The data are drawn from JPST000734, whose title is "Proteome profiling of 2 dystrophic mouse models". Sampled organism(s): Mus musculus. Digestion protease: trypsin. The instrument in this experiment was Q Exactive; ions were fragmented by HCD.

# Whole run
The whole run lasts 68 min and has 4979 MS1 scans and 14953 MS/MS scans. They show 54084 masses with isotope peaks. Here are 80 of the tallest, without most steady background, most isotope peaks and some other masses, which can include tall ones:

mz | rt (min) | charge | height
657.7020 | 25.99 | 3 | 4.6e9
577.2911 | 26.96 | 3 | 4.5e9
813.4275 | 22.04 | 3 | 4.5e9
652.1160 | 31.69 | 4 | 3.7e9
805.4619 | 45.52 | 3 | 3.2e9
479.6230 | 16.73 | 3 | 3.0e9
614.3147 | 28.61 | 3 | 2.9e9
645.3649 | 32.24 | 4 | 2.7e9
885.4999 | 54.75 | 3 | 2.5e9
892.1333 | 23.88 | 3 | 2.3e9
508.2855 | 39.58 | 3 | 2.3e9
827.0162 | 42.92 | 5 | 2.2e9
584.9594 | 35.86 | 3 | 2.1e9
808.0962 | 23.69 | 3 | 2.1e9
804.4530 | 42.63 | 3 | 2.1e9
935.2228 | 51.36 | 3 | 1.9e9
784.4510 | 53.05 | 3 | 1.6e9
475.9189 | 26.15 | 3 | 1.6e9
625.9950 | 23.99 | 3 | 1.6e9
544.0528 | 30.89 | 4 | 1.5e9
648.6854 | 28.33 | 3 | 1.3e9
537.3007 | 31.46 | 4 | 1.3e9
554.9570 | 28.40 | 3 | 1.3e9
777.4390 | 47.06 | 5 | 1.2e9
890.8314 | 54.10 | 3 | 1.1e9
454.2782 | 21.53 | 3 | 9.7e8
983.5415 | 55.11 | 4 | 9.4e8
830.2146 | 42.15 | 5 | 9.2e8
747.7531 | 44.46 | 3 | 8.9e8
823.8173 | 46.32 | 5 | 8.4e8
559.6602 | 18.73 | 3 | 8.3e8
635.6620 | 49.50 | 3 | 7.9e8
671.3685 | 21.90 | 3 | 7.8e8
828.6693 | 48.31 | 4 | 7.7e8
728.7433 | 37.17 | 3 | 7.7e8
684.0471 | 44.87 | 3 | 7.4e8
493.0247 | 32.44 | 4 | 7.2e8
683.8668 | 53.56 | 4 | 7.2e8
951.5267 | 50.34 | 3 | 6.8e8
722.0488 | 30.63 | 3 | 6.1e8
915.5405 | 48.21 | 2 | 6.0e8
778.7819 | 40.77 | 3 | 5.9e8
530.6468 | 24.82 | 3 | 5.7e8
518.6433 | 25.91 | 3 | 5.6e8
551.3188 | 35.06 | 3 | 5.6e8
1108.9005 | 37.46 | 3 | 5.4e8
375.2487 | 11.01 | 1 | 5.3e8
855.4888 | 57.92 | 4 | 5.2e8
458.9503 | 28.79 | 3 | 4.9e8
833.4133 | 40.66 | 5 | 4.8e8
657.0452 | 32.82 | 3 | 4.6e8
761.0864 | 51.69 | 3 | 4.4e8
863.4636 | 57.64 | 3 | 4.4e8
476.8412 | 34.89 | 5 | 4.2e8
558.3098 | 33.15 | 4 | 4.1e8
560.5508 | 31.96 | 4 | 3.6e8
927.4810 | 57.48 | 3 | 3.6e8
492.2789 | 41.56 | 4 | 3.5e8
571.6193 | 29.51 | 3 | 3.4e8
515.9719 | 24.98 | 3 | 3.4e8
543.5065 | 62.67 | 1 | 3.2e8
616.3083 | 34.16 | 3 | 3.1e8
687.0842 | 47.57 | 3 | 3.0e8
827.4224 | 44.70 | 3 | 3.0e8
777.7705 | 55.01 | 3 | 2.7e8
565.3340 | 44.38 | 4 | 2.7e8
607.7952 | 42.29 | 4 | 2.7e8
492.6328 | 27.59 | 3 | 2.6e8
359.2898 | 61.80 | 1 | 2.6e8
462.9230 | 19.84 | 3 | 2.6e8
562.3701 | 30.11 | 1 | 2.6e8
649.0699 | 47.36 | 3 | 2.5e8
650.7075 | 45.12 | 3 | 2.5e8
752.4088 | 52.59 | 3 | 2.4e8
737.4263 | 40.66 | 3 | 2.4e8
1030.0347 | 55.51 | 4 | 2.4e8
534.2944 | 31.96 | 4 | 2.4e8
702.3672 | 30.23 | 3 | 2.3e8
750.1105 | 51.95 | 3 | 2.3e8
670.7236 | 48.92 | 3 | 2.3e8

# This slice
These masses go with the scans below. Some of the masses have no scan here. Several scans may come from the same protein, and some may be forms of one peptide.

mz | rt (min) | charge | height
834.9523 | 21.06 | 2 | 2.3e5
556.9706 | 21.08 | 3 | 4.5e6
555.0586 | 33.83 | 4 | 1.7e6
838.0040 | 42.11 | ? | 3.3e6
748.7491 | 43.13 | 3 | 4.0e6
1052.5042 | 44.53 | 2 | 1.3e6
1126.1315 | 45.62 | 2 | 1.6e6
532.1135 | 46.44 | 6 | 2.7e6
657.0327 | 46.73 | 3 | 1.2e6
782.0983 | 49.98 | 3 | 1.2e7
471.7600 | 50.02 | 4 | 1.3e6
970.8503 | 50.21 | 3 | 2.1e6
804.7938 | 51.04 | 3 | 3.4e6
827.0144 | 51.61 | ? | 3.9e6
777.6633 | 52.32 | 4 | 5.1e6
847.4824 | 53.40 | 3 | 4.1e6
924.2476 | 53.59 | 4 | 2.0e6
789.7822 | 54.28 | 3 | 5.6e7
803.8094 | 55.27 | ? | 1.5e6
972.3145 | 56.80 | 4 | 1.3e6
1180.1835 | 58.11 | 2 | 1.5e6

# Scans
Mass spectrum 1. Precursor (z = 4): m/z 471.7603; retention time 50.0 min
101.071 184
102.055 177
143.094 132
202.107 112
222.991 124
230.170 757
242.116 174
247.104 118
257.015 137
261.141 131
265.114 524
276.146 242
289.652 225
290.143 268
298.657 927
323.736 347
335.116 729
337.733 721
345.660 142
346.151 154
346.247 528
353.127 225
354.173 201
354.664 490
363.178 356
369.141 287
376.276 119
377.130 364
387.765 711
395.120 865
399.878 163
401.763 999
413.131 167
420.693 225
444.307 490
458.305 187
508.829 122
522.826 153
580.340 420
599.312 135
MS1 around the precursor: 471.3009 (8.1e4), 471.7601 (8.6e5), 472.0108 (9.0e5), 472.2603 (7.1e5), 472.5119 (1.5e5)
Candidates, best first: none found

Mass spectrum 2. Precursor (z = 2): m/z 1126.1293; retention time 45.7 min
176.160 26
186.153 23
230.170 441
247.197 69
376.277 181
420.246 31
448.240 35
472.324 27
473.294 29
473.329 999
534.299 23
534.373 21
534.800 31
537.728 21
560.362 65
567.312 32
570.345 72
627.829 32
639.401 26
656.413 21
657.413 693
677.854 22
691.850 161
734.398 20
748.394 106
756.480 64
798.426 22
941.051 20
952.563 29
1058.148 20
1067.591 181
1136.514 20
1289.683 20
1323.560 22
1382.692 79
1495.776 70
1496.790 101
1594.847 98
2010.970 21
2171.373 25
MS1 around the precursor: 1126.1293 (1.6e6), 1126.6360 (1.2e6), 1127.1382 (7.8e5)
Candidates, best first:
1) [TMT6plex]-W[Dioxidation]FK[TMT6plex]DGEEIVPSPK[TMT6plex] 90%
From: Titin (Ttn, A2ASS6)
Interpreted peaks: 230.17 = tag ion, 376.28 = y1, 420.25 = a1, 448.24 = b1, 473.29 = K[TMT6plex]D internal, 473.33 = y2, 560.36 = y3, 567.31 = a2, 639.40 = y4-18, 657.41 = y4, 691.85 = b7(2+), 748.39 = b8(2+), 756.48 = y5, 952.56 = b3, 1067.59 = b4, 1382.69 = b7, 1495.78 = b8, 1496.79 = b8 13C, 1594.85 = b9

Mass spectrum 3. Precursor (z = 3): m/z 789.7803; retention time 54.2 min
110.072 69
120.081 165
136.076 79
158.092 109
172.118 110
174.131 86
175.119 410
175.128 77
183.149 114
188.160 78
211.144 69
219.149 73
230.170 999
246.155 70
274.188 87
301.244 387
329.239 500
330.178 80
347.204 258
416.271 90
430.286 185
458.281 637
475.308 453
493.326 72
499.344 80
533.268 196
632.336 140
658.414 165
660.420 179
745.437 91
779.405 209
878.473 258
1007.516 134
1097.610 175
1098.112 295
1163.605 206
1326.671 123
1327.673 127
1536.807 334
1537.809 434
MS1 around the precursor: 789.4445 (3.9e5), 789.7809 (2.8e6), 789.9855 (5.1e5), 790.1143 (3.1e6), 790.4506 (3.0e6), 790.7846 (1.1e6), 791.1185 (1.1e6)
Candidates, best first:
1) [TMT6plex]-VEK[TMT6plex]P[Oxidation]LYGVEVFVGETAR 65%
From: Titin (Ttn, A2ASS6), if the peptide is right
Interpreted peaks: 120.08 = imm F, 136.08 = imm Y, 158.09 = y1-17, 175.12 = y1, 230.17 = tag ion, 246.16 = y2, 301.24 = a1, 329.24 = b1, 330.18 = y3-17, 347.20 = y3, 430.29 = a2, 458.28 = b2, 533.27 = y5, 632.34 = y6, 745.44 = b9(2+), 779.41 = y7, 878.47 = y8, 1007.52 = y9, 1163.61 = y11, 1326.67 = y12, 1327.67 = y12 13C

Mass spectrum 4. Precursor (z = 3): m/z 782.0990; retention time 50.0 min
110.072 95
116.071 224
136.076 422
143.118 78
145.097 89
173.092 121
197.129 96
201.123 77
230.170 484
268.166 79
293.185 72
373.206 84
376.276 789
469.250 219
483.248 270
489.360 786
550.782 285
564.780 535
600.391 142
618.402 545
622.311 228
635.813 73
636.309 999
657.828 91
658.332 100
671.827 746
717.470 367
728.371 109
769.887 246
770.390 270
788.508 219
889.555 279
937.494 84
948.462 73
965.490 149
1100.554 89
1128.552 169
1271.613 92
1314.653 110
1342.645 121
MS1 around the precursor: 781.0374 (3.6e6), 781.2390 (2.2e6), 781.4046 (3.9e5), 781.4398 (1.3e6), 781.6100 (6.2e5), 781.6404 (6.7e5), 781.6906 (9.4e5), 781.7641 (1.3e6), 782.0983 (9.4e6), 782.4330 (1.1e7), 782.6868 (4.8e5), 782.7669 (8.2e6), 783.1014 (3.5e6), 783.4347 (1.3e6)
Candidates, best first:
1) [TMT6plex]-RTEEGYYE[Methyl]AITAVELK[TMT6plex] 90%
From: Titin (Ttn, A2ASS6)
Interpreted peaks: 136.08 = imm Y, 145.10 = TA-28 internal, 173.09 = TA internal, 230.17 = tag ion, 373.21 = b4(2+), 376.28 = y1, 483.25 = b6(2+), 489.36 = y2, 564.78 = b7(2+), 600.39 = y3-18, 618.40 = y3, 636.31 = b8(2+), 671.83 = b9(2+), 717.47 = y4, 728.37 = b10(2+), 769.89 = b11-18(2+), 770.39 = b11-18(2+) 13C, 788.51 = y5, 889.56 = y6, 937.49 = a6, 948.46 = b6-17, 965.49 = b6, 1100.55 = a7, 1128.55 = b7, 1271.61 = b8, 1314.65 = a9, 1342.65 = b9

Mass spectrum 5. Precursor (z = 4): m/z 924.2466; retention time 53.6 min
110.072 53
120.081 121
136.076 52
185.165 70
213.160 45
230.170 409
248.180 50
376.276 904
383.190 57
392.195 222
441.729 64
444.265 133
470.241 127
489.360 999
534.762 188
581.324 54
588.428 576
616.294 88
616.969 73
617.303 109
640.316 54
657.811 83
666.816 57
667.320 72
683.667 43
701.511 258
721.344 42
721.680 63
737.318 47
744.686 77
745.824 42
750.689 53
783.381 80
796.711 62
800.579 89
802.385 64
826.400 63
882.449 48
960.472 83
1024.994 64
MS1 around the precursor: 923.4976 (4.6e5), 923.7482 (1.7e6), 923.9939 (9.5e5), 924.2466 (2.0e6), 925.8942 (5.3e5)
Candidates, best first:
1) [TMT6plex]-VDHSDVGEYTC[Carbamidomethyl]K[TMT6plex]AEN[Deamidated]SVGAVASSAVLVIK[TMT6plex] 80%
2) [TMT6plex]-VDHSDVGEYTC[Carbamidomethyl]K[TMT6plex]AENSVGAVASSAVLVIK[TMT6plex] picked at isotope +1 10%
The extra dalton could be deamidation or an isotope peak.
From: Titin (Ttn, A2ASS6)
Interpreted peaks for the first candidate: 110.07 = imm H, 136.08 = imm Y, 185.17 = VL-28 internal, 213.16 = VL internal, 230.17 = tag ion, 376.28 = y1, 383.19 = b5-18(2+), 392.20 = b5(2+), 441.73 = b6(2+), 444.27 = b2, 470.24 = b7(2+), 489.36 = y2, 534.76 = b8(2+), 581.32 = b3, 588.43 = y3, 616.29 = b9(2+), 657.81 = b10-18(2+), 666.82 = b10(2+), 667.32 = b10(2+) 13C, 701.51 = y4, 783.38 = b5, 800.58 = y5, 882.45 = b6

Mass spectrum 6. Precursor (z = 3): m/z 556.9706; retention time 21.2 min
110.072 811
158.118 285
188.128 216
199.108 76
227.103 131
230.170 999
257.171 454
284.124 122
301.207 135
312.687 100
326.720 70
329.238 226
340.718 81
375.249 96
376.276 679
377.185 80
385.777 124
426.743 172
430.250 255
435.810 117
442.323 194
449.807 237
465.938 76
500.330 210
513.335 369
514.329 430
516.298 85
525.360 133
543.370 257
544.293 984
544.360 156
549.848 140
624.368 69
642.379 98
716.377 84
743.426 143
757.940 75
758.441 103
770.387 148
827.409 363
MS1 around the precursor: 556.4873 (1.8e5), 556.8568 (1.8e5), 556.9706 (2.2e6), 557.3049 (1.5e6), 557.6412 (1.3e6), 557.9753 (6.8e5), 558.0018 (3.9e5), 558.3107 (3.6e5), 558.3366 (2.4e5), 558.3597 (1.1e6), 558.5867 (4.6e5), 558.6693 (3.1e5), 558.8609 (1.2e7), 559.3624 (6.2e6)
Candidates, best first:
1) [TMT6plex]-AENPEGVTEHK[TMT6plex] 99%
From: Titin (Ttn, A2ASS6)
Interpreted peaks: 110.07 = imm H, 199.11 = PE-28 internal, 227.10 = PE internal, 230.17 = tag ion, 257.17 = y2(2+), 284.12 = PEG internal, 301.21 = b1, 312.69 = y3-18(2+), 376.28 = y1, 430.25 = b2, 513.34 = y2, 516.30 = a3, 544.29 = b3, 624.37 = y3-18, 642.38 = y3, 743.43 = y4, 770.39 = b5, 827.41 = b6

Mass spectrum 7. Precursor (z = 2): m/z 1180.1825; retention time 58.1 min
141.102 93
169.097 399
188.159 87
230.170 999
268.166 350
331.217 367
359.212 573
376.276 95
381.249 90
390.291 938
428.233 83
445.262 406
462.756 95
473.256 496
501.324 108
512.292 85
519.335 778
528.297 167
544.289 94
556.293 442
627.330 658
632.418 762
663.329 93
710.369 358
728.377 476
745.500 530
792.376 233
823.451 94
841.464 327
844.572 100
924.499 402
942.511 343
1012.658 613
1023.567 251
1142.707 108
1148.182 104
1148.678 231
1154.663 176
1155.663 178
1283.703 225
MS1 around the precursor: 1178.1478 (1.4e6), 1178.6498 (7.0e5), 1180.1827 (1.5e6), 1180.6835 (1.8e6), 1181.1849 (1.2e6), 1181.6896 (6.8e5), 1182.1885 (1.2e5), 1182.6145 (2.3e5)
Candidates, best first:
1) [TMT6plex]-ENM[Oxidation]ATLTVLEPAVIIE[Methyl]K[TMT6plex] 90%
From: Titin (Ttn, A2ASS6)
Interpreted peaks: 230.17 = tag ion, 268.17 = PAV internal, 331.22 = a1, 359.21 = b1, 376.28 = y1, 381.25 = PAVI internal, 445.26 = a2, 473.26 = b2, 501.32 = y2-18, 519.34 = y2, 556.29 = b3-64, 627.33 = b4-64, 632.42 = y3, 728.38 = b5-64, 745.50 = y4, 792.38 = b5, 841.46 = b6-64, 844.57 = y5, 942.51 = b7-64, 1012.66 = y7, 1148.18 = p-64(2+), 1148.68 = p-64(2+) 13C, 1154.66 = b9-64, 1155.66 = b9-64 13C, 1283.70 = b10-64

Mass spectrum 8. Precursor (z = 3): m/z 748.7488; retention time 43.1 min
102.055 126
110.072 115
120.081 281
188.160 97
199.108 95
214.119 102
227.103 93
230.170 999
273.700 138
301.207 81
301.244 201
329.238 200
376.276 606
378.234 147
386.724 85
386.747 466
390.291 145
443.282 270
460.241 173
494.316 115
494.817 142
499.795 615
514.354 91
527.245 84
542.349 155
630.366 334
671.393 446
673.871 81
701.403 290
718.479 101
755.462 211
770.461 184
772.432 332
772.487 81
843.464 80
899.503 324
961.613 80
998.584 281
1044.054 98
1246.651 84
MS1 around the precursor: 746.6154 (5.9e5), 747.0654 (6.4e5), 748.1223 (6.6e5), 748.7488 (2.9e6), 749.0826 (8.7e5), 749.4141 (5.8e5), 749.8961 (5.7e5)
Candidates, best first:
1) [TMT6plex]-VNVEVEFAEPEPE[Methyl]RK[TMT6plex] 75%
2) [TMT6plex]-VNVEVEFAEPEPER[Methyl]K[TMT6plex] 10%
Too few site-determining ions to place the modification firmly.
From: Titin (Ttn, A2ASS6)
Interpreted peaks for the first candidate: 102.06 = imm E, 120.08 = imm F, 199.11 = EP-28 internal, 214.12 = NV internal, 227.10 = EP internal, 230.17 = tag ion, 301.24 = a1, 329.24 = b1, 376.28 = y1, 378.23 = y4-17(2+), 386.75 = y4(2+), 443.28 = b2, 499.80 = y6(2+), 514.35 = a3, 542.35 = b3, 671.39 = b4, 755.46 = y4-17, 770.46 = b5, 772.49 = y4, 899.50 = b6, 998.58 = y6, 1246.65 = b9

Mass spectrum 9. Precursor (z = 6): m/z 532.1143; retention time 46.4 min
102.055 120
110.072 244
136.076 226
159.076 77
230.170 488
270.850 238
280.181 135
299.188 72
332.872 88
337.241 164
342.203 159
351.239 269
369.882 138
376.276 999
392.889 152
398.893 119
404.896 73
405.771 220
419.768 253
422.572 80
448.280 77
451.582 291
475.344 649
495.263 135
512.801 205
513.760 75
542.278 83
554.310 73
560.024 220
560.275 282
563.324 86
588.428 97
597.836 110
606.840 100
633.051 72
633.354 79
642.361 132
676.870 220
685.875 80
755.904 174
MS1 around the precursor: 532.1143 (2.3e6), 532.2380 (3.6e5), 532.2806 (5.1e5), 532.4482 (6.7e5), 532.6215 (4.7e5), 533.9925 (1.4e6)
Candidates, best first:
1) [TMT6plex]-NK[TMT6plex]HGETSASASLLEEADYEALVK[TMT6plex] and a potassium ion in place of a proton (+37.956 Da), position not fixed by the fragments 90%
From: Titin (Ttn, A2ASS6)
Interpreted peaks: 102.06 = imm E, 110.07 = imm H, 136.08 = imm Y, 159.08 = SA internal, 230.17 = tag ion, 280.18 = b3(3+), 299.19 = b4(3+), 342.20 = b5(3+), 351.24 = b2(2+), 376.28 = y1, 404.90 = b7(3+), 419.77 = b3(2+), 448.28 = b4(2+), 475.34 = y2, 495.26 = y6(2+), 512.80 = b5(2+), 563.32 = b6(2+), 588.43 = y3, 597.84 = b7-18(2+), 606.84 = b7(2+), 633.35 = b8-18(2+), 642.36 = b8(2+), 676.87 = b9-18(2+), 685.88 = b9(2+), 755.90 = b11-18(2+)

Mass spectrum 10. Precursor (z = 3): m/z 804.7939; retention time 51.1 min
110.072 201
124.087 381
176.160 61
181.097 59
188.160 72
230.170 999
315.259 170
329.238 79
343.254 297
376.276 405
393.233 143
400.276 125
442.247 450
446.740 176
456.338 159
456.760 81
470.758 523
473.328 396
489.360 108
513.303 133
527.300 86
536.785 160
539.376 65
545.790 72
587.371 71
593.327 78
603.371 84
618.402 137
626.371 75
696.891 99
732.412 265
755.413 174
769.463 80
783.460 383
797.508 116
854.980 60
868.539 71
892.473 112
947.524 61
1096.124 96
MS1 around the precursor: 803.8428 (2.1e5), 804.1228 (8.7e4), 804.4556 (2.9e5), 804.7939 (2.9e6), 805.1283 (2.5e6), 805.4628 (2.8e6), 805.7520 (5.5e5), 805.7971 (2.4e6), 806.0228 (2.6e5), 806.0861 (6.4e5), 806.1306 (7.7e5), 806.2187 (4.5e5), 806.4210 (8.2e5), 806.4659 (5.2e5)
Candidates, best first:
1) [TMT6plex]-LLM[Oxidation]TEVAW[Dioxidation]TK[TMT6plex]DELK[TMT6plex] 80%
From: Insulin-degrading enzyme (Ide, Q9JHR7), if the peptide is right
Interpreted peaks: 230.17 = tag ion, 315.26 = a1, 343.25 = b1, 376.28 = y1, 456.34 = b2, 489.36 = y2, 539.38 = b3-64, 587.37 = y6-18(2+), 603.37 = b3, 618.40 = y3, 696.89 = y7-17(2+), 732.41 = y8-17(2+), 769.46 = b5-64, 783.46 = p-64(3+), 854.98 = y10(2+), 868.54 = b6-64

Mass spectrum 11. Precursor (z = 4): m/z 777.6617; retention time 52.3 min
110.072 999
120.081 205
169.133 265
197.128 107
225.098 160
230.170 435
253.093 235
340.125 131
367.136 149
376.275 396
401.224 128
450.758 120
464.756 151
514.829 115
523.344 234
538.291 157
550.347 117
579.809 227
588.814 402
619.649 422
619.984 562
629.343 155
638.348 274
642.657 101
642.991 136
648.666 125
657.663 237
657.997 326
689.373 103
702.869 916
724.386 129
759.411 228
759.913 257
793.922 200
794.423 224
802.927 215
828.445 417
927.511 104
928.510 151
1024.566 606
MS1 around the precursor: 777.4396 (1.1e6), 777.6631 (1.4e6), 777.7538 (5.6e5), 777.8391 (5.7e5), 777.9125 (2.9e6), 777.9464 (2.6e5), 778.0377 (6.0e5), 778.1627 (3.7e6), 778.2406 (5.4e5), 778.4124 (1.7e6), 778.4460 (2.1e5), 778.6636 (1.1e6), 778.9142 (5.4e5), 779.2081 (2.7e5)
Candidates, best first:
1) [TMT6plex]-ERENAVFTVELSHDNIPVSW[Dioxidation]FK[TMT6plex] 90%
From: Titin (Ttn, A2ASS6)
Interpreted peaks: 110.07 = imm H, 120.08 = imm F, 169.13 = PV-28 internal, 197.13 = PV internal, 225.10 = SH internal, 230.17 = tag ion, 253.09 = HD internal, 340.13 = SHD internal, 367.14 = HDN internal, 376.28 = y1, 464.76 = b6(2+), 523.34 = y2, 538.29 = b7(2+), 579.81 = b8-18(2+), 588.81 = b8(2+), 619.65 = b14(3+), 619.98 = b14(3+) 13C, 629.34 = b9-18(2+), 638.35 = b9(2+), 657.66 = b15(3+), 658.00 = b15(3+) 13C, 702.87 = b10(2+), 724.39 = y3-17, 759.41 = b11(2+), 759.91 = b11(2+) 13C, 793.92 = b12-18(2+), 794.42 = b12-18(2+) 13C, 802.93 = b12(2+), 828.45 = y4, 927.51 = y5, 928.51 = b6, 1024.57 = y6

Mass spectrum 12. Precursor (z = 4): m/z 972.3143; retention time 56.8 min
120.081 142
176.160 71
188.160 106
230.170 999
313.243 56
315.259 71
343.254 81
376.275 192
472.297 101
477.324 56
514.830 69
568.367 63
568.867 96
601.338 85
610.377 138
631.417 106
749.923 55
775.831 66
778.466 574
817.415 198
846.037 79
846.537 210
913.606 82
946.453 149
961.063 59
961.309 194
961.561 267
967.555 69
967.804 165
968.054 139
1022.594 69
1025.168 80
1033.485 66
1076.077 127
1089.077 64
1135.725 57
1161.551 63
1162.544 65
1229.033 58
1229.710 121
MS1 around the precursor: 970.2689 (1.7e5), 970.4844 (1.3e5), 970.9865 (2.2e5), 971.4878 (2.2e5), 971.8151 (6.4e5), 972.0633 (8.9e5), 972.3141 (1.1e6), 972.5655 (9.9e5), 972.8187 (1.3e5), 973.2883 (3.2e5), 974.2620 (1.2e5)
Candidates, best first:
1) [TMT6plex]-LEETDESQLERLYK[TMT6plex]PVFVLK[TMT6plex]PASFK[TMT6plex] picked at isotope +3 75%
2) [TMT6plex]-LEETDESQ[Deamidated]LERLYK[TMT6plex]PVFVLK[TMT6plex]PASFK[TMT6plex] picked at isotope +2 25%
The extra dalton could be deamidation or an isotope peak.
From: Titin (Ttn, A2ASS6)
Interpreted peaks for the first candidate: 120.08 = imm F, 230.17 = tag ion, 315.26 = a1, 343.25 = b1, 376.28 = y1, 472.30 = b2, 568.37 = y6(2+), 568.87 = y6(2+) 13C, 601.34 = b3, 610.38 = y3, 778.47 = y5, 817.42 = b5, 846.04 = y11(2+), 846.54 = y11(2+) 13C, 913.61 = PVFVLK[TMT6plex] internal, 946.45 = b6, 1033.49 = b7, 1135.73 = y6, 1161.55 = b8, 1162.54 = b8 13C

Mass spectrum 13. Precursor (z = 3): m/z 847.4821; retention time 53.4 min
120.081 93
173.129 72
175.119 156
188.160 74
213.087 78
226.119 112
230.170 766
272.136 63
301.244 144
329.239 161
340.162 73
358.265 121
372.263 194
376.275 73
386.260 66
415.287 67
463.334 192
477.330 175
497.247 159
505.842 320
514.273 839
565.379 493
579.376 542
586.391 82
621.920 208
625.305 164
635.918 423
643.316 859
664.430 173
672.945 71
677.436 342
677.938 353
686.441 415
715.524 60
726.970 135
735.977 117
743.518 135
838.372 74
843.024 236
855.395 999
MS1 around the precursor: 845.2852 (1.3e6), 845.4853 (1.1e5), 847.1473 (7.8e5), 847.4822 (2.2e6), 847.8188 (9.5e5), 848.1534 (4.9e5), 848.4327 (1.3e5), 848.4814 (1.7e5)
Candidates, best first:
1) [TMT6plex]-VGK[TMT6plex]PLGFLTVVDPDEPQNR picked at isotope +1 99%
From: Cadherin-5 (Cdh5, P55284)
Interpreted peaks: 120.08 = imm F, 175.12 = y1, 213.09 = DP internal, 226.12 = PQ internal, 230.17 = tag ion, 272.14 = y2-17, 301.24 = a1, 329.24 = b1, 340.16 = PQN internal, 358.27 = a2, 372.26 = b3(2+), 386.26 = b2, 415.29 = GK[TMT6plex] internal, 477.33 = b5(2+), 497.25 = y4-17, 505.84 = b6(2+), 514.27 = y4, 579.38 = b7(2+), 625.31 = y5-18, 635.92 = b8(2+), 643.32 = y5, 677.44 = b9-18(2+), 677.94 = b9-18(2+) 13C, 686.44 = b9(2+), 715.52 = a3, 726.97 = b10-18(2+), 735.98 = b10(2+), 743.52 = b3, 838.37 = y7-17, 843.02 = b12(2+), 855.40 = y7

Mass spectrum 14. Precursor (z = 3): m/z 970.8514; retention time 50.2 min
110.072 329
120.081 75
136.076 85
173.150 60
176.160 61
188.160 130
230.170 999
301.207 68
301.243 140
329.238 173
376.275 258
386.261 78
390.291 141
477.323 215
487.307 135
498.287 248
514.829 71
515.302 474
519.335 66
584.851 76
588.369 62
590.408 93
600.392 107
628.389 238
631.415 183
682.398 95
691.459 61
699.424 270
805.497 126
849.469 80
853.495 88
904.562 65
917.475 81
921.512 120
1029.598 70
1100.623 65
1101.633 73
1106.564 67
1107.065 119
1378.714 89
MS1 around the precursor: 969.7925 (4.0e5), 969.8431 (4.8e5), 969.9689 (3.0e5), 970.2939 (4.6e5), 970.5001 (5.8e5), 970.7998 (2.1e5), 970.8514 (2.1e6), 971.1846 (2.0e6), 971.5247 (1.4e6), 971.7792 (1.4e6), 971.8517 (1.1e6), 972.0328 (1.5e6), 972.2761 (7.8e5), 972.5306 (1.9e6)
Candidates, best first:
1) [TMT6plex]-VGEIAPGFAYSEYEK[TMT6plex]EYE[Methyl]K[TMT6plex] 90%
From: Titin (Ttn, A2ASS6)
Interpreted peaks: 120.08 = imm F, 136.08 = imm Y, 230.17 = tag ion, 301.24 = a1, 329.24 = b1, 376.28 = y1, 386.26 = b2, 487.31 = a3, 515.30 = b3, 519.34 = y2, 584.85 = y5(2+), 600.39 = a4, 628.39 = b4, 682.40 = y3, 699.42 = b5, 853.50 = b7, 1106.56 = y14(2+), 1107.07 = y14(2+) 13C

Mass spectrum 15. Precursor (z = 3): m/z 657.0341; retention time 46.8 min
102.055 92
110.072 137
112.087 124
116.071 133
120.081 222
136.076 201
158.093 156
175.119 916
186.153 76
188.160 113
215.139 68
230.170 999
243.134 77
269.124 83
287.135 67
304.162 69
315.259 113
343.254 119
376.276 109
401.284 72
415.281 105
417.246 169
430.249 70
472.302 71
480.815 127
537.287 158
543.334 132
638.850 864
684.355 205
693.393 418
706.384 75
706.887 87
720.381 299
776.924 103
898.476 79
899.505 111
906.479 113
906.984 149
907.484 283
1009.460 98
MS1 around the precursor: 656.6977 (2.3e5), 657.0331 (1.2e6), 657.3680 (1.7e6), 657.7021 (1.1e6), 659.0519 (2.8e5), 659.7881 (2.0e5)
Candidates, best first:
1) [TMT6plex]-LK[TMT6plex]ENW[Dioxidation]DYLLER 90%
From: Spectrin alpha chain, erythrocytic 1 (Spta1, P08032)
Interpreted peaks: 102.06 = imm E, 112.09 = imm R-17, 136.08 = imm Y, 158.09 = y1-17, 175.12 = y1, 215.14 = LE-28 internal, 230.17 = tag ion, 243.13 = LE internal, 287.14 = y2-17, 304.16 = y2, 315.26 = a1, 343.25 = b1, 415.28 = b3(2+), 417.25 = y3, 472.30 = b4(2+), 638.85 = b6(2+), 693.39 = y5, 720.38 = b7(2+), 776.92 = b8(2+), 1009.46 = y7-17

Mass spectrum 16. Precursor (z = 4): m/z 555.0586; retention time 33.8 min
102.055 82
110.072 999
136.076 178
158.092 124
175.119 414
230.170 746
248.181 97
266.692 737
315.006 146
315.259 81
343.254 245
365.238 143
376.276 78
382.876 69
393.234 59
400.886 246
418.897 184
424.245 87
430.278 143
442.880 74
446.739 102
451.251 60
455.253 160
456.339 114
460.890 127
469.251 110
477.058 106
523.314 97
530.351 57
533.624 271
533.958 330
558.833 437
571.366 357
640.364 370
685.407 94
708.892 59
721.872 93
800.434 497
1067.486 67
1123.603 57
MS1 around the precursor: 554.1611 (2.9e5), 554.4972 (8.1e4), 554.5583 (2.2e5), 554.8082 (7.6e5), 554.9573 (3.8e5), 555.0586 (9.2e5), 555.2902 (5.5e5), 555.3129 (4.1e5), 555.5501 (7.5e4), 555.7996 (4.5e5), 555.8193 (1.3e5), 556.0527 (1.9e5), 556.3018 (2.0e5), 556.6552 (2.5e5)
Candidates, best first:
1) [TMT6plex]-LIDNDHYAK[TMT6plex]EEIAAR picked at isotope +1 99%
From: Spectrin alpha chain, erythrocytic 1 (Spta1, P08032)
Interpreted peaks: 102.06 = imm E, 110.07 = imm H, 136.08 = imm Y, 158.09 = y1-17, 175.12 = y1, 230.17 = tag ion, 315.26 = a1, 343.25 = b1, 430.28 = y4, 456.34 = b2, 469.25 = b6(2+), 523.31 = y7(2+), 558.83 = y8(2+), 571.37 = b3, 640.36 = y9(2+), 685.41 = b4, 708.89 = y10(2+), 800.43 = b5

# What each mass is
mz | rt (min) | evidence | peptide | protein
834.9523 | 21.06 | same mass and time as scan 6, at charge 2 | [TMT6plex]-AENPEGVTEHK[TMT6plex] | Ttn
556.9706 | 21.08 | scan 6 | [TMT6plex]-AENPEGVTEHK[TMT6plex] | Ttn
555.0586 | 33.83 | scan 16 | [TMT6plex]-LIDNDHYAK[TMT6plex]EEIAAR picked at isotope +1 | Spta1
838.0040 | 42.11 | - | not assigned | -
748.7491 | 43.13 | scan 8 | [TMT6plex]-VNVEVEFAEPEPE[Methyl]RK[TMT6plex] (site uncertain) | Ttn
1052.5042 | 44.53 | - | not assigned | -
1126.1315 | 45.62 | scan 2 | [TMT6plex]-W[Dioxidation]FK[TMT6plex]DGEEIVPSPK[TMT6plex] | Ttn
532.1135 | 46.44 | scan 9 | [TMT6plex]-NK[TMT6plex]HGETSASASLLEEADYEALVK[TMT6plex] with a potassium ion in place of a proton (+37.956 Da) (unlocalised) | Ttn
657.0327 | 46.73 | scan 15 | [TMT6plex]-LK[TMT6plex]ENW[Dioxidation]DYLLER | Spta1
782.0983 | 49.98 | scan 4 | [TMT6plex]-RTEEGYYE[Methyl]AITAVELK[TMT6plex] | Ttn
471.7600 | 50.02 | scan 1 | not assigned | -
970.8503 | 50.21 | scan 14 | [TMT6plex]-VGEIAPGFAYSEYEK[TMT6plex]EYE[Methyl]K[TMT6plex] | Ttn
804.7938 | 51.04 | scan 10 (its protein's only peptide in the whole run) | [TMT6plex]-LLM[Oxidation]TEVAW[Dioxidation]TK[TMT6plex]DELK[TMT6plex] (uncertain) | Ide, if the peptide is right (rests on one peptide)
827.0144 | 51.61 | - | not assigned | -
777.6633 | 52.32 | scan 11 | [TMT6plex]-ERENAVFTVELSHDNIPVSW[Dioxidation]FK[TMT6plex] | Ttn
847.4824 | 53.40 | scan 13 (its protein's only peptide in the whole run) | [TMT6plex]-VGK[TMT6plex]PLGFLTVVDPDEPQNR picked at isotope +1 | Cdh5 (rests on one peptide)
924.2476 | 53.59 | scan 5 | [TMT6plex]-VDHSDVGEYTC[Carbamidomethyl]K[TMT6plex]AEN[Deamidated]SVGAVASSAVLVIK[TMT6plex] (uncertain) | Ttn
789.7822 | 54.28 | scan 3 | [TMT6plex]-VEK[TMT6plex]P[Oxidation]LYGVEVFVGETAR (uncertain) | Ttn, if the peptide is right
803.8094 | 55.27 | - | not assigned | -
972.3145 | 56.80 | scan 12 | [TMT6plex]-LEETDESQLERLYK[TMT6plex]PVFVLK[TMT6plex]PASFK[TMT6plex] picked at isotope +3 (uncertain) | Ttn
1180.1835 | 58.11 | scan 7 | [TMT6plex]-ENM[Oxidation]ATLTVLEPAVIIE[Methyl]K[TMT6plex] | Ttn

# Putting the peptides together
- Scans 2, 4, 5, 6, 7, 8, 9, 11, 12 and 14: 10 peptides of Titin (Ttn, A2ASS6). These scans cover residues 1162-1184, 1204-1222, 1449-1473, 1651-1665, 1920-1930, 2010-2025, 6581-6597, 7970-7998, 13483-13495 and 13731-13752 of its 35213 residues. Scan 3 may belong here too.
- Scans 15 and 16: 2 peptides of Spectrin alpha chain, erythrocytic 1 (Spta1, P08032). These scans cover residues 1458-1472 and 1583-1593 of its 2415 residues.